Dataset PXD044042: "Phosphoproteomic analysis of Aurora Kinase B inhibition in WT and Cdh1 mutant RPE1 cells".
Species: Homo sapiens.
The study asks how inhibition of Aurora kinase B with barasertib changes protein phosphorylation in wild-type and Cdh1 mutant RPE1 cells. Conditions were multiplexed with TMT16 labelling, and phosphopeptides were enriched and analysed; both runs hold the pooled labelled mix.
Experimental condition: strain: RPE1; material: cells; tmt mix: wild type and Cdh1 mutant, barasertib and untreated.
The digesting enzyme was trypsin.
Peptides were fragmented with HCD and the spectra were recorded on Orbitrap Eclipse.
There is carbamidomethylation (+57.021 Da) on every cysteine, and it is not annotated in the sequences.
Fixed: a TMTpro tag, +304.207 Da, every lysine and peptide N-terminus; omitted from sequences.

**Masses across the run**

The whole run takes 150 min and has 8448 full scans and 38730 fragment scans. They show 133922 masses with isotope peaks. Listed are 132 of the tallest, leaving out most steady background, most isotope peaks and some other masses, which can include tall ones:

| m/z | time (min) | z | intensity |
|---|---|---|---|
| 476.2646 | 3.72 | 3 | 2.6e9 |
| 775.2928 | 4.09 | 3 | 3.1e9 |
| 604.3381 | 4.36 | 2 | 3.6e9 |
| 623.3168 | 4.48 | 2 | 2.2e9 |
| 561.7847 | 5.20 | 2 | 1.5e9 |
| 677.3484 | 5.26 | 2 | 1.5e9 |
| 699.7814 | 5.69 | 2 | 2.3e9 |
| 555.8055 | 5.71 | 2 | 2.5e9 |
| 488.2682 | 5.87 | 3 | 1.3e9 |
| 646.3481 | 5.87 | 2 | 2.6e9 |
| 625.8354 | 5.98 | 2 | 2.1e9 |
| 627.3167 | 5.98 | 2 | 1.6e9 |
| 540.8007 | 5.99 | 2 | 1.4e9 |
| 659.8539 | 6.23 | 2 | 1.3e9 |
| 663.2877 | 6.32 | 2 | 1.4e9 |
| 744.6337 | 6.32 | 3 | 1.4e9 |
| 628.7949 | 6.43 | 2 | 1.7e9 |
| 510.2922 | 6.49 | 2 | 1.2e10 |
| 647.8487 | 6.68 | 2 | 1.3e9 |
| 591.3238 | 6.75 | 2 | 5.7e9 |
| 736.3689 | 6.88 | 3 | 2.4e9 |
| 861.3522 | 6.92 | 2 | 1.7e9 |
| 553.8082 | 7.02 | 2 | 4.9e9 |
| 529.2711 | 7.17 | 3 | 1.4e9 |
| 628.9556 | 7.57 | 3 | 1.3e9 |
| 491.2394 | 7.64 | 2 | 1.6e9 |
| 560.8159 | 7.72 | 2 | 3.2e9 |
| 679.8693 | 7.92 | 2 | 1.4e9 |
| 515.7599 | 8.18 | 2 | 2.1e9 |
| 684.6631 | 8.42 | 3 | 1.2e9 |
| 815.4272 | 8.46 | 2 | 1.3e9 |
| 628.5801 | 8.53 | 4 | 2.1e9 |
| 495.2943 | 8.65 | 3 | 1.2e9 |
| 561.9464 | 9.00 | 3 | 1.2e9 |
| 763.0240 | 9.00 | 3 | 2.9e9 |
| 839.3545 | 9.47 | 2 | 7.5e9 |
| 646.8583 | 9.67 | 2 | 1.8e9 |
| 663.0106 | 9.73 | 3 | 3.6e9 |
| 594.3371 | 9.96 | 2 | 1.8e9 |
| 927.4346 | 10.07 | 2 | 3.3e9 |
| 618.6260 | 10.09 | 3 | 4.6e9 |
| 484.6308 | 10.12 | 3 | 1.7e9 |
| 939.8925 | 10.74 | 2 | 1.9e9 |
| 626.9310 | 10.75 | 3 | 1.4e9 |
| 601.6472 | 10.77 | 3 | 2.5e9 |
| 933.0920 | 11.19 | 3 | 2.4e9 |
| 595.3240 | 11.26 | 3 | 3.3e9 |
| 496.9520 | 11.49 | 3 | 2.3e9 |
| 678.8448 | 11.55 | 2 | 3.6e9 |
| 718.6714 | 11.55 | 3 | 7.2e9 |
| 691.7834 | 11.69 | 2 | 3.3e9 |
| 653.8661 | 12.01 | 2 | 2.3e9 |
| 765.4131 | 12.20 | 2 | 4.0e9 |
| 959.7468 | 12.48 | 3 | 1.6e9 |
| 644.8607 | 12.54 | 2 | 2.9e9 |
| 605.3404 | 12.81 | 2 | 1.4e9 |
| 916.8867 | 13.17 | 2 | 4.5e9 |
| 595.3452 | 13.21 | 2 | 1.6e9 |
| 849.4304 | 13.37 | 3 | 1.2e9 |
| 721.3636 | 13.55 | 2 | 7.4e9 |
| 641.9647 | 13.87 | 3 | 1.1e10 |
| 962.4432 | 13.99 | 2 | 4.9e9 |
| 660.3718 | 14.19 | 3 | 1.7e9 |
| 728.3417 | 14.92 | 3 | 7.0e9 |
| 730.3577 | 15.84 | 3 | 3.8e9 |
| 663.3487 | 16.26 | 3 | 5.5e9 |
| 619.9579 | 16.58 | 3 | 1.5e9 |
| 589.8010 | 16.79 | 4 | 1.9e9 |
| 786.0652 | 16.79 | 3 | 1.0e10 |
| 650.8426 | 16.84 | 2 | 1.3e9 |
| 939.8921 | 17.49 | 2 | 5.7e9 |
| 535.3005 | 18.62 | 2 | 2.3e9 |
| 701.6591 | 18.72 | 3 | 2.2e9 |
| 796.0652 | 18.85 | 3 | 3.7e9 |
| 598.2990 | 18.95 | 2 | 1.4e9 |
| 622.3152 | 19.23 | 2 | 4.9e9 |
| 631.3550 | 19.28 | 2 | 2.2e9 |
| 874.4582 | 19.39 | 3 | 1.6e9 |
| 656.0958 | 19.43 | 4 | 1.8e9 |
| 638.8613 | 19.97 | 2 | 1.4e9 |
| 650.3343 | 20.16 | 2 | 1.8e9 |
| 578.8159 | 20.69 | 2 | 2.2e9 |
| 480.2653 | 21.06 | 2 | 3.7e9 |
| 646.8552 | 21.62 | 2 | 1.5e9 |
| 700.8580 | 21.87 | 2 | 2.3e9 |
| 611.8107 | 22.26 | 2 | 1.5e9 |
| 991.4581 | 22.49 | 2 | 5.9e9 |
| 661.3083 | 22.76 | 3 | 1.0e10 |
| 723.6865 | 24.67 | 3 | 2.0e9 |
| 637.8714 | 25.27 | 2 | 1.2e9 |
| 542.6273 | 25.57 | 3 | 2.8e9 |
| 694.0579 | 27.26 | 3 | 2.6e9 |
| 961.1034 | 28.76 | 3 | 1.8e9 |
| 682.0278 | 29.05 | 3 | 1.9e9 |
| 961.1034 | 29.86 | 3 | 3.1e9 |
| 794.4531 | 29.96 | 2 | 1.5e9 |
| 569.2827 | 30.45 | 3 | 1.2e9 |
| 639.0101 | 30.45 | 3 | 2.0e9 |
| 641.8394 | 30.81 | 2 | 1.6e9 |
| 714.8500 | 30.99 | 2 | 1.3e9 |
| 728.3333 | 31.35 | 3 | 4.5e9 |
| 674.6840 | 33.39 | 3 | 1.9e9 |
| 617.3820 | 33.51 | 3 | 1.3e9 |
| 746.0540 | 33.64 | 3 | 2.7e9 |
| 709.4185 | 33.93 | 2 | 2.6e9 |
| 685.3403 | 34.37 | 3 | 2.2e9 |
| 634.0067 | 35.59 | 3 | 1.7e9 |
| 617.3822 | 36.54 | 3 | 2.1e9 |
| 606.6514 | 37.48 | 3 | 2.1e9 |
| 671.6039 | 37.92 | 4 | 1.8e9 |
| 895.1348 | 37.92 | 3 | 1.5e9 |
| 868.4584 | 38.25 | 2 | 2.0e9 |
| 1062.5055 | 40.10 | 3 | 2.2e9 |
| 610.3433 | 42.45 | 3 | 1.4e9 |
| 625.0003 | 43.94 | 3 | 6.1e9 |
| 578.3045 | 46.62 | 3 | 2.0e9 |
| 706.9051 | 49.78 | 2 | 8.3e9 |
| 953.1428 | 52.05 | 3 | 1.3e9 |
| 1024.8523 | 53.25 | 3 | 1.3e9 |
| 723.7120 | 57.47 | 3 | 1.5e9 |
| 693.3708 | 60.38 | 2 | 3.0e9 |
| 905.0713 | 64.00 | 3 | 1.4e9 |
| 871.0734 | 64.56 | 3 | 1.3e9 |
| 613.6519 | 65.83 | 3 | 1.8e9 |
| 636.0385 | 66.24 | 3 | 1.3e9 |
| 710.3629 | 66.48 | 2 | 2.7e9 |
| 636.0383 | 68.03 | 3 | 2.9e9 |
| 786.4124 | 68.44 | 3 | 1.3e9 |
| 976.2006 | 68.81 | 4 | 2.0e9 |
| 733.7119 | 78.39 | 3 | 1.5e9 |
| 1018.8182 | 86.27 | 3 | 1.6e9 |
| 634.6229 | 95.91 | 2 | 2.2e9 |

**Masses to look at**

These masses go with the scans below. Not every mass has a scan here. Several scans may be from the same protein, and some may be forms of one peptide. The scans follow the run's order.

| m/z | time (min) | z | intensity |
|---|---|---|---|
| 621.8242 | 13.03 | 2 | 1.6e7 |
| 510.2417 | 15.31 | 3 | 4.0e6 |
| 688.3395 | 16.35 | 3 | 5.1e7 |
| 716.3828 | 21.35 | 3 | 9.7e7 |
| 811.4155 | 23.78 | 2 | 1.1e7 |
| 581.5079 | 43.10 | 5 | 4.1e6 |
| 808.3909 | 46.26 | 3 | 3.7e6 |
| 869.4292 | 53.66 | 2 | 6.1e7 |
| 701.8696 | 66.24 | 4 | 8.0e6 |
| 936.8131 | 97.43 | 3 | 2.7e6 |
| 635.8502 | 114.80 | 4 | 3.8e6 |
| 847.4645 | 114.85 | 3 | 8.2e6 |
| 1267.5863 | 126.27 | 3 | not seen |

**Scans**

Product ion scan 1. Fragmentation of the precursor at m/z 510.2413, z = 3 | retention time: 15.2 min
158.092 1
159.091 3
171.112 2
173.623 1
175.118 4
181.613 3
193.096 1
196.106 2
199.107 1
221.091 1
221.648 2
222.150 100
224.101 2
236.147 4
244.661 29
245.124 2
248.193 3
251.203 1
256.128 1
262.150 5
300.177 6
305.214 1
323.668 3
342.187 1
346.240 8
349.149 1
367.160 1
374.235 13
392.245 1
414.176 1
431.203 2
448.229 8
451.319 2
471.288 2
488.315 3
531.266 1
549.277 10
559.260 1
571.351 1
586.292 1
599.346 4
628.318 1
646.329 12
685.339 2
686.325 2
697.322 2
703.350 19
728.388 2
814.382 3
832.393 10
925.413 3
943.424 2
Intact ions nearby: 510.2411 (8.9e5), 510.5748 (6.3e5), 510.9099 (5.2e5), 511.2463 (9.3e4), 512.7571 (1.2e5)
Peak assignments: y1-NH3 158.092; imm. W 159.091; y1 175.118; y2-NH3 245.124; GPT internal 256.128; y2 262.150; cleaved tag 305.214; y5++ 323.668; y3-NH3 431.203; y3 448.229; b2-H3PO4 471.288; y4-H2O 531.266; y4 549.277; b3-H3PO4 599.346; y5-H2O 628.318; y5 646.329; y6-H2O 685.339; y6-NH3 686.325; b3 697.322; y6 703.350; b4-H3PO4 728.388; y7-H2O 814.382; y7 832.393; y8-NH3 943.424
Candidates, best first: {"S(ph)PQEGPTWSR": "99%"}

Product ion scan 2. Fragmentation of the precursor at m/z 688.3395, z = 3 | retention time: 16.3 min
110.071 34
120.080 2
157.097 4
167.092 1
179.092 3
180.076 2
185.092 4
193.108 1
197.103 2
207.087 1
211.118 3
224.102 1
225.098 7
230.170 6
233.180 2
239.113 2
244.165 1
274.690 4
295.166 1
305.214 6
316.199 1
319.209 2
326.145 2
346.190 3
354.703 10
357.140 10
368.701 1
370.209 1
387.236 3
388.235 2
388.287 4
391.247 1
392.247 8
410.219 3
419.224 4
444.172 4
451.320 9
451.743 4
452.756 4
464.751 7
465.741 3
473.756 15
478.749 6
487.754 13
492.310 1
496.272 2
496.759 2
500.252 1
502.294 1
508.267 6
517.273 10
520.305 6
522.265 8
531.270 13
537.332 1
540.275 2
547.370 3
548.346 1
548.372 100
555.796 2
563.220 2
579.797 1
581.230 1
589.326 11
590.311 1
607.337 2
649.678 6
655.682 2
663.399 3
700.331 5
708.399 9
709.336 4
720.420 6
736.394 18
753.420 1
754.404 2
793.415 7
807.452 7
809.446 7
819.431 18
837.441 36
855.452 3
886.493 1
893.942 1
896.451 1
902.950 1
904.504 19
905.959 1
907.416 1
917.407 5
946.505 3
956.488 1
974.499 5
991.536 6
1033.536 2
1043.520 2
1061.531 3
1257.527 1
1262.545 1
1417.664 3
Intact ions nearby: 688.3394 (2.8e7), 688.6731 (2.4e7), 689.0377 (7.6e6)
Peak assignments: imm. H 110.071; imm. F 120.080; SP-CO internal 157.097; SP internal 185.092; HS-CO internal 197.103; HS-H2O internal 207.087; TH-CO internal 211.118; HS internal 225.098; TH internal 239.113; y2++ 274.690; cleaved tag 305.214; THS internal 326.145; PSGD internal 357.140; b1 392.247; y1 451.320; y6++ 452.756; b6-H3PO4++ 487.754; a2 492.310; y7++ 496.272; b2-H2O 502.294; b2 520.305; b7-H3PO4++ 531.270; y2 548.372; y8-H2O++ 555.796; b8-H3PO4++ 579.797; b3-H3PO4 589.326; p-H3PO4+++ 655.682; y3 663.399; b11-H3PO4++ 709.336; y4 720.420; b4-H3PO4 736.394; y5 807.452; b5-H3PO4 837.441; y6-H2O 886.493; y6 904.504; b5-H2O 917.407; b6-H3PO4 974.499; y7 991.536; b7-H3PO4 1061.531; b11-H3PO4 1417.664
Candidates, best first: {"SQS(ph)FTHSPSGDPK": "45%", "SQSFT(ph)HSPSGDPK": "40%", "SQSFTHS(ph)PSGDPK": "15%"}
These differ only in where the modification sits.

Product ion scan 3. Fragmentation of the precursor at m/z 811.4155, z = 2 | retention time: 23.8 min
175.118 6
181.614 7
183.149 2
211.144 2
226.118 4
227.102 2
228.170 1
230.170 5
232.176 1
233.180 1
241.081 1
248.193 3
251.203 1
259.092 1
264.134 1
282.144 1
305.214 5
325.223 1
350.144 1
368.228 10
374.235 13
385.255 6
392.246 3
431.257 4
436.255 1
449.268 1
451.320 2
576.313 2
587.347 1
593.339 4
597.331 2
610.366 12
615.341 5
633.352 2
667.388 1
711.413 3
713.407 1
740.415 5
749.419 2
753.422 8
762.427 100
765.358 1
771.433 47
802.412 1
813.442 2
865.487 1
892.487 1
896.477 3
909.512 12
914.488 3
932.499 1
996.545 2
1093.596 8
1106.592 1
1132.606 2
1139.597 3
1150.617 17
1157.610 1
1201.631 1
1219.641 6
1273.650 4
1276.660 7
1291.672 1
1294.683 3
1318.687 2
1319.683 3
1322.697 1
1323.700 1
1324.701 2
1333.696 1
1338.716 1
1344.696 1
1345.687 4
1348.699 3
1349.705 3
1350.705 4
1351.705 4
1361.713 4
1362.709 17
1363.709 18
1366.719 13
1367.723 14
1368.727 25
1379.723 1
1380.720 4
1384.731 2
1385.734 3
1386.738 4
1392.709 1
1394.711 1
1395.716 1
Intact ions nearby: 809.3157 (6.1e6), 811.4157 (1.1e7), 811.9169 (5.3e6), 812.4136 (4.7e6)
Peak assignments: y1 175.118; PL-CO internal 183.149; PL internal 211.144; PQ internal 226.118; PSP-H2O internal 264.134; PSP internal 282.144; cleaved tag 305.214; y3-NH3 368.228; y3 385.255; b2-H3PO4 431.257; PQPL internal 436.255; y5-NH3 593.339; y5 610.366; b4-H3PO4 615.341; y6 711.413; p-H3PO4++ 762.427; p-H2O++ 802.412; b6-H3PO4 813.442; y8-NH3 892.487; y8 909.512; b7-H3PO4 914.488; y9 996.545; y10 1093.596; y11-H2O 1132.606; b9-H3PO4 1139.597; y11 1150.617
Candidates, best first: {"S(ph)GPSPTTPQPLR": "99%"}

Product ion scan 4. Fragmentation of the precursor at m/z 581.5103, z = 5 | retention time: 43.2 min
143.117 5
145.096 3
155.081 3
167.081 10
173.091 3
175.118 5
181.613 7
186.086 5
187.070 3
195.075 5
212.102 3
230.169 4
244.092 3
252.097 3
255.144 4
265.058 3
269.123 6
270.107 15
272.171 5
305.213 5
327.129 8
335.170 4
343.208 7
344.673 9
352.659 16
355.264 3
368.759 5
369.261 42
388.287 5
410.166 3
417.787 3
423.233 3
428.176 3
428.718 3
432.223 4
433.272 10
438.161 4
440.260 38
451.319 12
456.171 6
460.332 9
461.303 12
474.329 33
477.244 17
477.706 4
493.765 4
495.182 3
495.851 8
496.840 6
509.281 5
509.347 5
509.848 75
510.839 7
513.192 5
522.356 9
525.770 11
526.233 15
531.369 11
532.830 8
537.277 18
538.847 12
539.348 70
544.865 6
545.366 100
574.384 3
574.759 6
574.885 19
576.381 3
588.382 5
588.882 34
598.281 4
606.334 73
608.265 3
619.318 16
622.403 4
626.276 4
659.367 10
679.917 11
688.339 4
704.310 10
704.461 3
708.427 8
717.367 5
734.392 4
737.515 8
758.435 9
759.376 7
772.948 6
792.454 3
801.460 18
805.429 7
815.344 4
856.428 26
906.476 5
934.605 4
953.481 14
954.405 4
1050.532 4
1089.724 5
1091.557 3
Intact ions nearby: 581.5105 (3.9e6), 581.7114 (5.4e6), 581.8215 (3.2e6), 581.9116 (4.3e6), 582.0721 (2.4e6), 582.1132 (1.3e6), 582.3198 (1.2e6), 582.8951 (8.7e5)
Peak assignments: TA-CO internal 145.096; PG internal 155.081; TA internal 173.091; y1 175.118; GQ internal 186.086; GE internal 187.070; GEG internal 244.092; y5-H3PO4++ 255.144; PS(ph) internal 265.058; PGD internal 270.107; cleaved tag 305.213; PGDG internal 327.129; y3 343.208; y6++ 352.659; b1++ 369.261; b2++ 417.787; y4-NH3 423.233; y4 440.260; PGDGE internal 456.171; b3++ 474.329; y5-H3PO4 509.281; b4++ 509.848; PGDGEG internal 513.192; b5++ 545.366; y6-H3PO4 606.334; b7++ 622.403; b8++ 679.917; y6 704.310; b9++ 708.427; y7-H3PO4 734.392; b1 737.515; b10++ 772.948; b11-H2O++ 792.454; b11++ 801.460; y8-H3PO4 805.429; y7-NH3 815.344; y9-H3PO4 906.476; b5 1089.724; y11-H3PO4 1091.557
Candidates, best first: {"KPLAAPGDGEGLGQTAQPS(ph)PPAR": "99%"}

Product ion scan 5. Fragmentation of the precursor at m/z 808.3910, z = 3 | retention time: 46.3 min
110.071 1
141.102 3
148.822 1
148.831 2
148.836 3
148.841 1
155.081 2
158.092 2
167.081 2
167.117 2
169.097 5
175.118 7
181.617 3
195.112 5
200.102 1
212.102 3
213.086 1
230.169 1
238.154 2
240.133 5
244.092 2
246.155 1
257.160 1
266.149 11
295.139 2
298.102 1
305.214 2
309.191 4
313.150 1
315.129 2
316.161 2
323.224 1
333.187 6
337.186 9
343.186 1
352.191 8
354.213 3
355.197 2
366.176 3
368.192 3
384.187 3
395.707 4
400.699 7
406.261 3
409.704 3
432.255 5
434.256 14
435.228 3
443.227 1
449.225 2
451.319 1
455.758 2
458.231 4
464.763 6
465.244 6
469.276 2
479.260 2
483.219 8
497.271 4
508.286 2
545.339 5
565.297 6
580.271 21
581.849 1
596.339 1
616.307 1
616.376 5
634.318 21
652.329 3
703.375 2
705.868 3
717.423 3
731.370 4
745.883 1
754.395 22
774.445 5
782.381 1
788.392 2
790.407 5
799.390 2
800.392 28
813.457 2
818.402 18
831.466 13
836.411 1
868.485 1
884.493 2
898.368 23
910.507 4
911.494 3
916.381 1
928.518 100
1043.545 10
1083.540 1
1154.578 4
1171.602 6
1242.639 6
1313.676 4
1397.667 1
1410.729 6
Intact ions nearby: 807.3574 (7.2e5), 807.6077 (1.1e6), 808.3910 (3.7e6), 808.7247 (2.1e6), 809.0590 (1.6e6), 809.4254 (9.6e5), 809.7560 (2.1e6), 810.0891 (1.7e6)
Peak assignments: PA-CO internal 141.102; PG internal 155.081; y1-NH3 158.092; PP-CO internal 167.117; PA internal 169.097; y1 175.118; PP internal 195.112; AQ internal 200.102; PGG internal 212.102; DP internal 213.086; PAA internal 240.133; QD internal 244.092; y2 246.155; PPA internal 266.149; cleaved tag 305.214; PGGT internal 313.150; AQD internal 315.129; y3-NH3 316.161; y3 333.187; PPAA internal 337.186; PAAQ internal 368.192; PGGTA internal 384.187; a1 406.261; y4 432.255; b1 434.256; y10-H2O++ 455.758; y10++ 464.763; PPAAQ internal 465.244; PAAQD internal 483.219; PGGTAL internal 497.271; y5 545.339; b2 565.297; PPAAQD internal 580.271; y6 616.376; b3-H3PO4 634.318; y15++ 705.868; y7 717.423; b4-H3PO4 731.370; y16-NH3++ 745.883; y16++ 754.395; y8 774.445; y9-H2O 813.457; b5-H3PO4 818.402; y9 831.466; b5-H2O 898.368; y10-H2O 910.507; y10-NH3 911.494; b5 916.381; y10 928.518; y11 1043.545; b8-H3PO4 1083.540; b9-H3PO4 1154.578; y12 1171.602; y13 1242.639; y14 1313.676; b11-H3PO4 1397.667; y15 1410.729
Candidates, best first: {"EMS(ph)PSPPAAQDPGGTALVSAR": "60%", "EMSPS(ph)PPAAQDPGGTALVSAR": "40%"}
These differ only in where the modification sits.

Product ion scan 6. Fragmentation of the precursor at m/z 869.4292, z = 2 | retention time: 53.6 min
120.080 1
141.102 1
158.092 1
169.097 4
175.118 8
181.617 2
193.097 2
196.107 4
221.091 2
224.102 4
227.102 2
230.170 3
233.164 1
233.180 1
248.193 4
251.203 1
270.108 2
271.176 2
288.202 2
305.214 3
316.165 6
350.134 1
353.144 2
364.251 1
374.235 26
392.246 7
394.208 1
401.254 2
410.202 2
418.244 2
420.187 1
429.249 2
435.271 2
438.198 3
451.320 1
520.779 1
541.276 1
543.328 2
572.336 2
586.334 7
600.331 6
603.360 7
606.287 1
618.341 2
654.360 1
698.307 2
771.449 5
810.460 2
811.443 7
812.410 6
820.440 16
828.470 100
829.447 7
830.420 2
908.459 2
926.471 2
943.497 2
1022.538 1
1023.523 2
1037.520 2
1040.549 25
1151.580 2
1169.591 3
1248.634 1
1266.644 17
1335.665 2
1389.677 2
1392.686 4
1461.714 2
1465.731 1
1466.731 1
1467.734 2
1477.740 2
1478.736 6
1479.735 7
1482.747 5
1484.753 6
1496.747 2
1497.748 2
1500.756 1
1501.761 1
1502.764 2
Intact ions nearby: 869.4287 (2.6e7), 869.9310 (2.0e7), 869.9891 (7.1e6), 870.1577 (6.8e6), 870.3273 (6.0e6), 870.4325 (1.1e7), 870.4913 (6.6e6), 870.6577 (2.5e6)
Peak assignments: imm. F 120.080; PA-CO internal 141.102; y1-NH3 158.092; PA internal 169.097; y1 175.118; PE internal 227.102; PDG internal 270.108; y2-NH3 271.176; y2 288.202; cleaved tag 305.214; PAF internal 316.165; y3-NH3 418.244; PAFL internal 429.249; y3 435.271; PDGPA internal 438.198; y10++ 520.779; y5-NH3 586.334; b3-H3PO4 600.331; y5 603.360; b3 698.307; y7 771.449; y8-NH3 811.443; b5-H3PO4 812.410; p-H3PO4++ 820.440; y8 828.470; y9-NH3 926.471; y9 943.497; y10-H2O 1022.538; y10-NH3 1023.523; b8-H3PO4 1037.520; y10 1040.549; y11-H2O 1151.580; y11 1169.591; y12-H2O 1248.634; y12 1266.644
Candidates, best first: {"S(ph)PEPDGPAPAFLR": "99%"}

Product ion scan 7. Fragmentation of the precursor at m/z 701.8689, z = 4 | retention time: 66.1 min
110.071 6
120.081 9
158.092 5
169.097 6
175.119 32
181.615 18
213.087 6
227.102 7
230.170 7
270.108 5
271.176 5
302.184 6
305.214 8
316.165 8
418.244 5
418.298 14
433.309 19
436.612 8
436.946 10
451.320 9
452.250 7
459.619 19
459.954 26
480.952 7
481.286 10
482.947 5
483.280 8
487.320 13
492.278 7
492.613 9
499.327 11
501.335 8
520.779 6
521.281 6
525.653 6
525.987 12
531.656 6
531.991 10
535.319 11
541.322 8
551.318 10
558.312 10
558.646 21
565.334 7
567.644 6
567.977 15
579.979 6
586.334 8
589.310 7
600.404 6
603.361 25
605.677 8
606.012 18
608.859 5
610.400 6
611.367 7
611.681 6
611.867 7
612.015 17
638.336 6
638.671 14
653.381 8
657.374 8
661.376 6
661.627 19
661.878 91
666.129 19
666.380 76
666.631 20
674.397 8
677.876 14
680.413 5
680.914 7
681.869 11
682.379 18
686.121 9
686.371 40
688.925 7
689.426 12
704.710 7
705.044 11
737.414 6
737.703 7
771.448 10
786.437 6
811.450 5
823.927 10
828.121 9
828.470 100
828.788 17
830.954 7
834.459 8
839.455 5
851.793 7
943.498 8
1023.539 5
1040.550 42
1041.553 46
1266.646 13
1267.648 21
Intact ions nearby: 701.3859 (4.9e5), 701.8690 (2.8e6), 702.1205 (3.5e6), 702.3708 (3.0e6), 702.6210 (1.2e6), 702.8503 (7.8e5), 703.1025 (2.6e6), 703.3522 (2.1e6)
Against scan 6, this peptide measures about 1066.60 Da heavier. Recurring here: scan 6's y1, y5, y7, y8, y9, y10, y10++ and y12.
Peak assignments: imm. F 120.081; y1-NH3 158.092; y1 175.119; PDG internal 270.108; y2-NH3 271.176; y5++ 302.184; cleaved tag 305.214; PAF internal 316.165; y3-NH3 418.244; b1 452.250; b2-CH4SO 487.320; y10++ 520.779; y10++ 13C 521.281; b2 551.318; y5-NH3 586.334; b3-CH4SO 600.404; y5 603.361; y6-NH3 657.374; y6 674.397; y7 771.448; y8-NH3 811.450; y8 828.470; y9 943.498; y10 1040.550; y10 13C 1041.553; y12 1266.646
Candidates, best first: {"M(ox)VIQLRPGRS(ph)PEPDGPAPAFLR": "90%"}

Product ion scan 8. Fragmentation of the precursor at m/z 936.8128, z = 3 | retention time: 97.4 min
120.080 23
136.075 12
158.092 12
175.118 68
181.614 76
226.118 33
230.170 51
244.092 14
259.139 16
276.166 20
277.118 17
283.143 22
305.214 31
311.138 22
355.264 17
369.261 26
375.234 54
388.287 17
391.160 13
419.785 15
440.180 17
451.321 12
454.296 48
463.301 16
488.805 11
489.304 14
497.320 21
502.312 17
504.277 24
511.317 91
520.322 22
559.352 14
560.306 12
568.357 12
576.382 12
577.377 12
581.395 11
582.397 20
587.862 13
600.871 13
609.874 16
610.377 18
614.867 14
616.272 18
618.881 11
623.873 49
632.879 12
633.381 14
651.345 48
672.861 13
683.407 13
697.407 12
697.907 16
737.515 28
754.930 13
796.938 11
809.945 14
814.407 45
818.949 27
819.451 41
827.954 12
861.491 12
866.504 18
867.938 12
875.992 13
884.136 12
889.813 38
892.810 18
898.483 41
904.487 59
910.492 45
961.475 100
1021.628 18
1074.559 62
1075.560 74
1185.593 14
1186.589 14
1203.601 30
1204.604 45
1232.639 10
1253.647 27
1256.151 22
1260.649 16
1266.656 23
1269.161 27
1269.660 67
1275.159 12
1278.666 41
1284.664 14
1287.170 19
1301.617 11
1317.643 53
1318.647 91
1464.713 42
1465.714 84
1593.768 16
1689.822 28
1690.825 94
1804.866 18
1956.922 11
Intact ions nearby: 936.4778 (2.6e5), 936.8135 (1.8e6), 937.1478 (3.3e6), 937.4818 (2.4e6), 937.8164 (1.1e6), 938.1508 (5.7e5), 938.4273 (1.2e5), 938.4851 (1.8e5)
Peak assignments: imm. F 120.080; imm. Y 136.075; y1-NH3 158.092; y1 175.118; y2-NH3 259.139; y2 276.166; cleaved tag 305.214; b1++ 369.261; y3 375.234; FNE internal 391.160; b2++ 419.785; YFE internal 440.180; b3-H3PO4++ 454.296; y4 504.277; b4-H3PO4++ 511.317; b4++ 560.306; PQFNE internal 616.272; b6-H3PO4++ 623.873; y5 651.345; b6++ 672.861; b7-H3PO4++ 697.407; b7-H3PO4++ 13C 697.907; b1 737.515; y6 814.407; b9-H3PO4++ 818.949; b9-H3PO4++ 13C 819.451; b9++ 867.938; y7 961.475; b4-H3PO4 1021.628; y8 1074.559; y8 13C 1075.560; y9-H2O 1185.593; y9-H2O 13C 1186.589; y9 1203.601; y9 13C 1204.604; y10 1317.643; y11 1464.713; y13 1689.822
Candidates, best first: {"KTS(ph)NPQFNEIFYFEVTR": "98%"}

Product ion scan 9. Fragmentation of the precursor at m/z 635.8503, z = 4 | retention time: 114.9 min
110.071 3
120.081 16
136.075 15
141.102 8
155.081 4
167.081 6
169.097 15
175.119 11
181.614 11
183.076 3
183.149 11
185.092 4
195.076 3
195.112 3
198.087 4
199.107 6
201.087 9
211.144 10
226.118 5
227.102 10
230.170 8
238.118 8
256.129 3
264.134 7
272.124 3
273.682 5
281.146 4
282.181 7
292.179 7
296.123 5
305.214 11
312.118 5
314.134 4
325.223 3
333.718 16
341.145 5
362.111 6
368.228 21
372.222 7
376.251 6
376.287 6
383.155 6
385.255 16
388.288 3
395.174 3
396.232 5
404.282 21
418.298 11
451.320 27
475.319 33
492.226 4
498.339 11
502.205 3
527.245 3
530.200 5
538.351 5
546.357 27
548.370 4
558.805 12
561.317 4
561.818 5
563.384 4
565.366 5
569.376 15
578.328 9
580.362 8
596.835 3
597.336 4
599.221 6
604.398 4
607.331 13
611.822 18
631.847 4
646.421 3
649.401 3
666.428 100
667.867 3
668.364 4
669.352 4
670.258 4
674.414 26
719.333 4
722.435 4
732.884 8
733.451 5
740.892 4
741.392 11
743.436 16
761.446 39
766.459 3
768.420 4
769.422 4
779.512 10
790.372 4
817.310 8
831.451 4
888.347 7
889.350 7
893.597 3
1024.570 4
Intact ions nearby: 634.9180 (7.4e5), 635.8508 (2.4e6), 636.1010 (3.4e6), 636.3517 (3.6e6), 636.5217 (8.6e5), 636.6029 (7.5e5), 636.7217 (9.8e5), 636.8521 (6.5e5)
Peak assignments: PA-CO internal 141.102; SP-H2O internal 167.081; PA internal 169.097; y1 175.119; AE-H2O internal 183.076; LP-CO internal 183.149; SP internal 185.092; PP internal 195.112; AE internal 201.087; LP internal 211.144; PAS-H2O internal 238.118; PAS internal 256.129; AEA internal 272.124; LPA internal 282.181; cleaved tag 305.214; y6++ 333.718; PPS(ph) internal 362.111; y3-NH3 368.228; a1 376.287; y3 385.255; b1 404.282; b2 475.319; y4 498.339; PASAEA internal 527.245; PPS(ph)PA internal 530.200; b3 546.357; y5 569.376; a4 646.421; y6-NH3 649.401; y6 666.428; b4 674.414; a5 733.451; b5-H2O 743.436; b5 761.446; y7 779.512; b8-H3PO4 1024.570
Candidates, best first: {"VAAQSPPS(ph)PASAEALLPALPLR": "85%", "VAAQS(ph)PPSPASAEALLPALPLR": "10%"}
These differ only in where the modification sits.

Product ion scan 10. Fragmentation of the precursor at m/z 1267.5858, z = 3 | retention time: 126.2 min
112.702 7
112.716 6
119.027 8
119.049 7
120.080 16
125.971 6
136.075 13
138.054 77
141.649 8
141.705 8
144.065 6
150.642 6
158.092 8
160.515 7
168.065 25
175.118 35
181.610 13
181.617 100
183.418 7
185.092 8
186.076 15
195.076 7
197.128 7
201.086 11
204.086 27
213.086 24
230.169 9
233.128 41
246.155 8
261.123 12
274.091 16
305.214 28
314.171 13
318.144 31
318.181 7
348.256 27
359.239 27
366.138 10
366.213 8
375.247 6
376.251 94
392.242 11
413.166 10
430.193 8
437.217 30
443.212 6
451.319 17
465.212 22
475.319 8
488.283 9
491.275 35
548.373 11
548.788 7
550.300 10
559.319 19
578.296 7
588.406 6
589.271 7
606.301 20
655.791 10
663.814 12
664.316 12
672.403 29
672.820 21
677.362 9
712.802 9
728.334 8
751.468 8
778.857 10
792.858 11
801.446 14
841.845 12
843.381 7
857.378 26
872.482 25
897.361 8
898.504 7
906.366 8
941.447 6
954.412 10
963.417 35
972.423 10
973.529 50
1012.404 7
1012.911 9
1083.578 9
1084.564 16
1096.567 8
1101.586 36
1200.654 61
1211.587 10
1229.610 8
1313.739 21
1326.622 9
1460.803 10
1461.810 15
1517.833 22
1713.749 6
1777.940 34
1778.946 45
Peak assignments: imm. F 120.080; imm. Y 136.075; y1-NH3 158.092; y1 175.118; PD-CO internal 185.092; AE internal 201.086; PD internal 213.086; PY-CO internal 233.128; y2 246.155; PY internal 261.123; cleaved tag 305.214; AEI internal 314.171; PYG internal 318.144; GFI internal 318.181; a1 348.256; y3 359.239; b1 376.251; b5++ 392.242; QTAE internal 430.193; EIAE internal 443.212; PYGF internal 465.212; y4 488.283; b7-H3PO4++ 491.275; b8-H3PO4++ 548.788; y5 559.319; PYGFI internal 578.296; b9-H3PO4++ 606.301; b10-H3PO4++ 663.814; b10-H3PO4++ 13C 664.316; y6 672.403; PYGFIV internal 677.362; b10++ 712.802; b11-H3PO4++ 728.334; b12-H3PO4++ 792.858; y7 801.446; b12++ 841.845; b13-H3PO4++ 857.378; y8 872.482; b13-H2O++ 897.361; b6 898.504; b13++ 906.366; b15-H3PO4++ 963.417; y9 973.529; b15++ 1012.404; b15++ 13C 1012.911; y10-H2O 1083.578; y10-NH3 1084.564; b8-H3PO4 1096.567; y10 1101.586; y11 1200.654; b9-H3PO4 1211.587; y12 1313.739; b10-H3PO4 1326.622; y13 1460.803; y13 13C 1461.810; y14 1517.833; b13-H3PO4 1713.749; y16 1777.940; y16 13C 1778.946
Candidates, best first: {"APGPRDT(ph)DDDEEEPDPYGFIVQTAEIAEIAR": "99%"}

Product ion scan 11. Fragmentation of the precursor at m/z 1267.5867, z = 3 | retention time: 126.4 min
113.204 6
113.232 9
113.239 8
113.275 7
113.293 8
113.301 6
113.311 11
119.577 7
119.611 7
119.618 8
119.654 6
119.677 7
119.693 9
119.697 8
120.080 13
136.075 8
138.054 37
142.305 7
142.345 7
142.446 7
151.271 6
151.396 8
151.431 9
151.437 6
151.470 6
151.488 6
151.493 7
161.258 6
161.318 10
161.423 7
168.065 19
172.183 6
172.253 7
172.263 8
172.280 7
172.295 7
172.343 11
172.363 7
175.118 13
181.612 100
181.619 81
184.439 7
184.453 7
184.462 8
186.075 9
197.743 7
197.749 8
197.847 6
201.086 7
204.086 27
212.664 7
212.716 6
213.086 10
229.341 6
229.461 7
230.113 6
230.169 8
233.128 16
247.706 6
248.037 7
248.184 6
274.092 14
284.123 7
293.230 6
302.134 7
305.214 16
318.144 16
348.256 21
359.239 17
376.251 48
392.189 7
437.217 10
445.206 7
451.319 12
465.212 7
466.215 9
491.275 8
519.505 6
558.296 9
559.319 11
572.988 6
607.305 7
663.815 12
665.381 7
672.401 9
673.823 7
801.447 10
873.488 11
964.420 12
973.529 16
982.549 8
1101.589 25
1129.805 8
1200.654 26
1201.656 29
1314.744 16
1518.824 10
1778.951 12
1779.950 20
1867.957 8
Same precursor as scan 10 and at about the same time. The peaks in common include that scan's y1, y3, y5, y6, y7, y9, y10 and y11.
Peak assignments: imm. F 120.080; imm. Y 136.075; y1 175.118; cleaved tag 305.214; a1 348.256; y3 359.239; b1 376.251; b7-H3PO4++ 491.275; y5 559.319; b10-H3PO4++ 663.815; y6 672.401; y7 801.447; y9 973.529; y10 1101.589; y11 1200.654; y11 13C 1201.656
Candidates, best first: {"APGPRDT(ph)DDDEEEPDPYGFIVQTAEIAEIAR": "85%"}

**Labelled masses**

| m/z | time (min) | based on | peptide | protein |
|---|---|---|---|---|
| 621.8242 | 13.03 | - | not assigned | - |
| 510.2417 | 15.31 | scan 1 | S(ph)PQEGPTWSR | CEP170B |
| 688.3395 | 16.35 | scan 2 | SQS(ph)FTHSPSGDPK (site uncertain) | CEP170B |
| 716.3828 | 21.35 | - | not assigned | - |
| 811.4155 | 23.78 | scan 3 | S(ph)GPSPTTPQPLR | CEP170B |
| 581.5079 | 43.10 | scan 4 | KPLAAPGDGEGLGQTAQPS(ph)PPAR | CEP170B |
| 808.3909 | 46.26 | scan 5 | EMS(ph)PSPPAAQDPGGTALVSAR (site uncertain) | CEP170B |
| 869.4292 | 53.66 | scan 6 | S(ph)PEPDGPAPAFLR | CEP170B |
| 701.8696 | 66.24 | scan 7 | M(ox)VIQLRPGRS(ph)PEPDGPAPAFLR | CEP170B |
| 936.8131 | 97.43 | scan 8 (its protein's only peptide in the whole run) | KTS(ph)NPQFNEIFYFEVTR | RASA2 (rests on one peptide) |
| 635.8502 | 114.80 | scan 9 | VAAQSPPS(ph)PASAEALLPALPLR (site uncertain) | CEP170B |
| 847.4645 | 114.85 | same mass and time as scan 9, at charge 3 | VAAQSPPS(ph)PASAEALLPALPLR (site uncertain) | CEP170B |
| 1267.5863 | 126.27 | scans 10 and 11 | APGPRDT(ph)DDDEEEPDPYGFIVQTAEIAEIAR | CEP170B |

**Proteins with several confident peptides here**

- Scans 1, 2, 3, 4, 5, 6, 7, 9, 10 and 11: 9 peptides of Centrosomal protein of 170 kDa protein B (CEP170B, Q9Y4F5). These scans cover residues 419-431, 772-781, 811-833, 844-865, 969-980, 984-1004, 1298-1328 and 1541-1562 of its 1589 residues.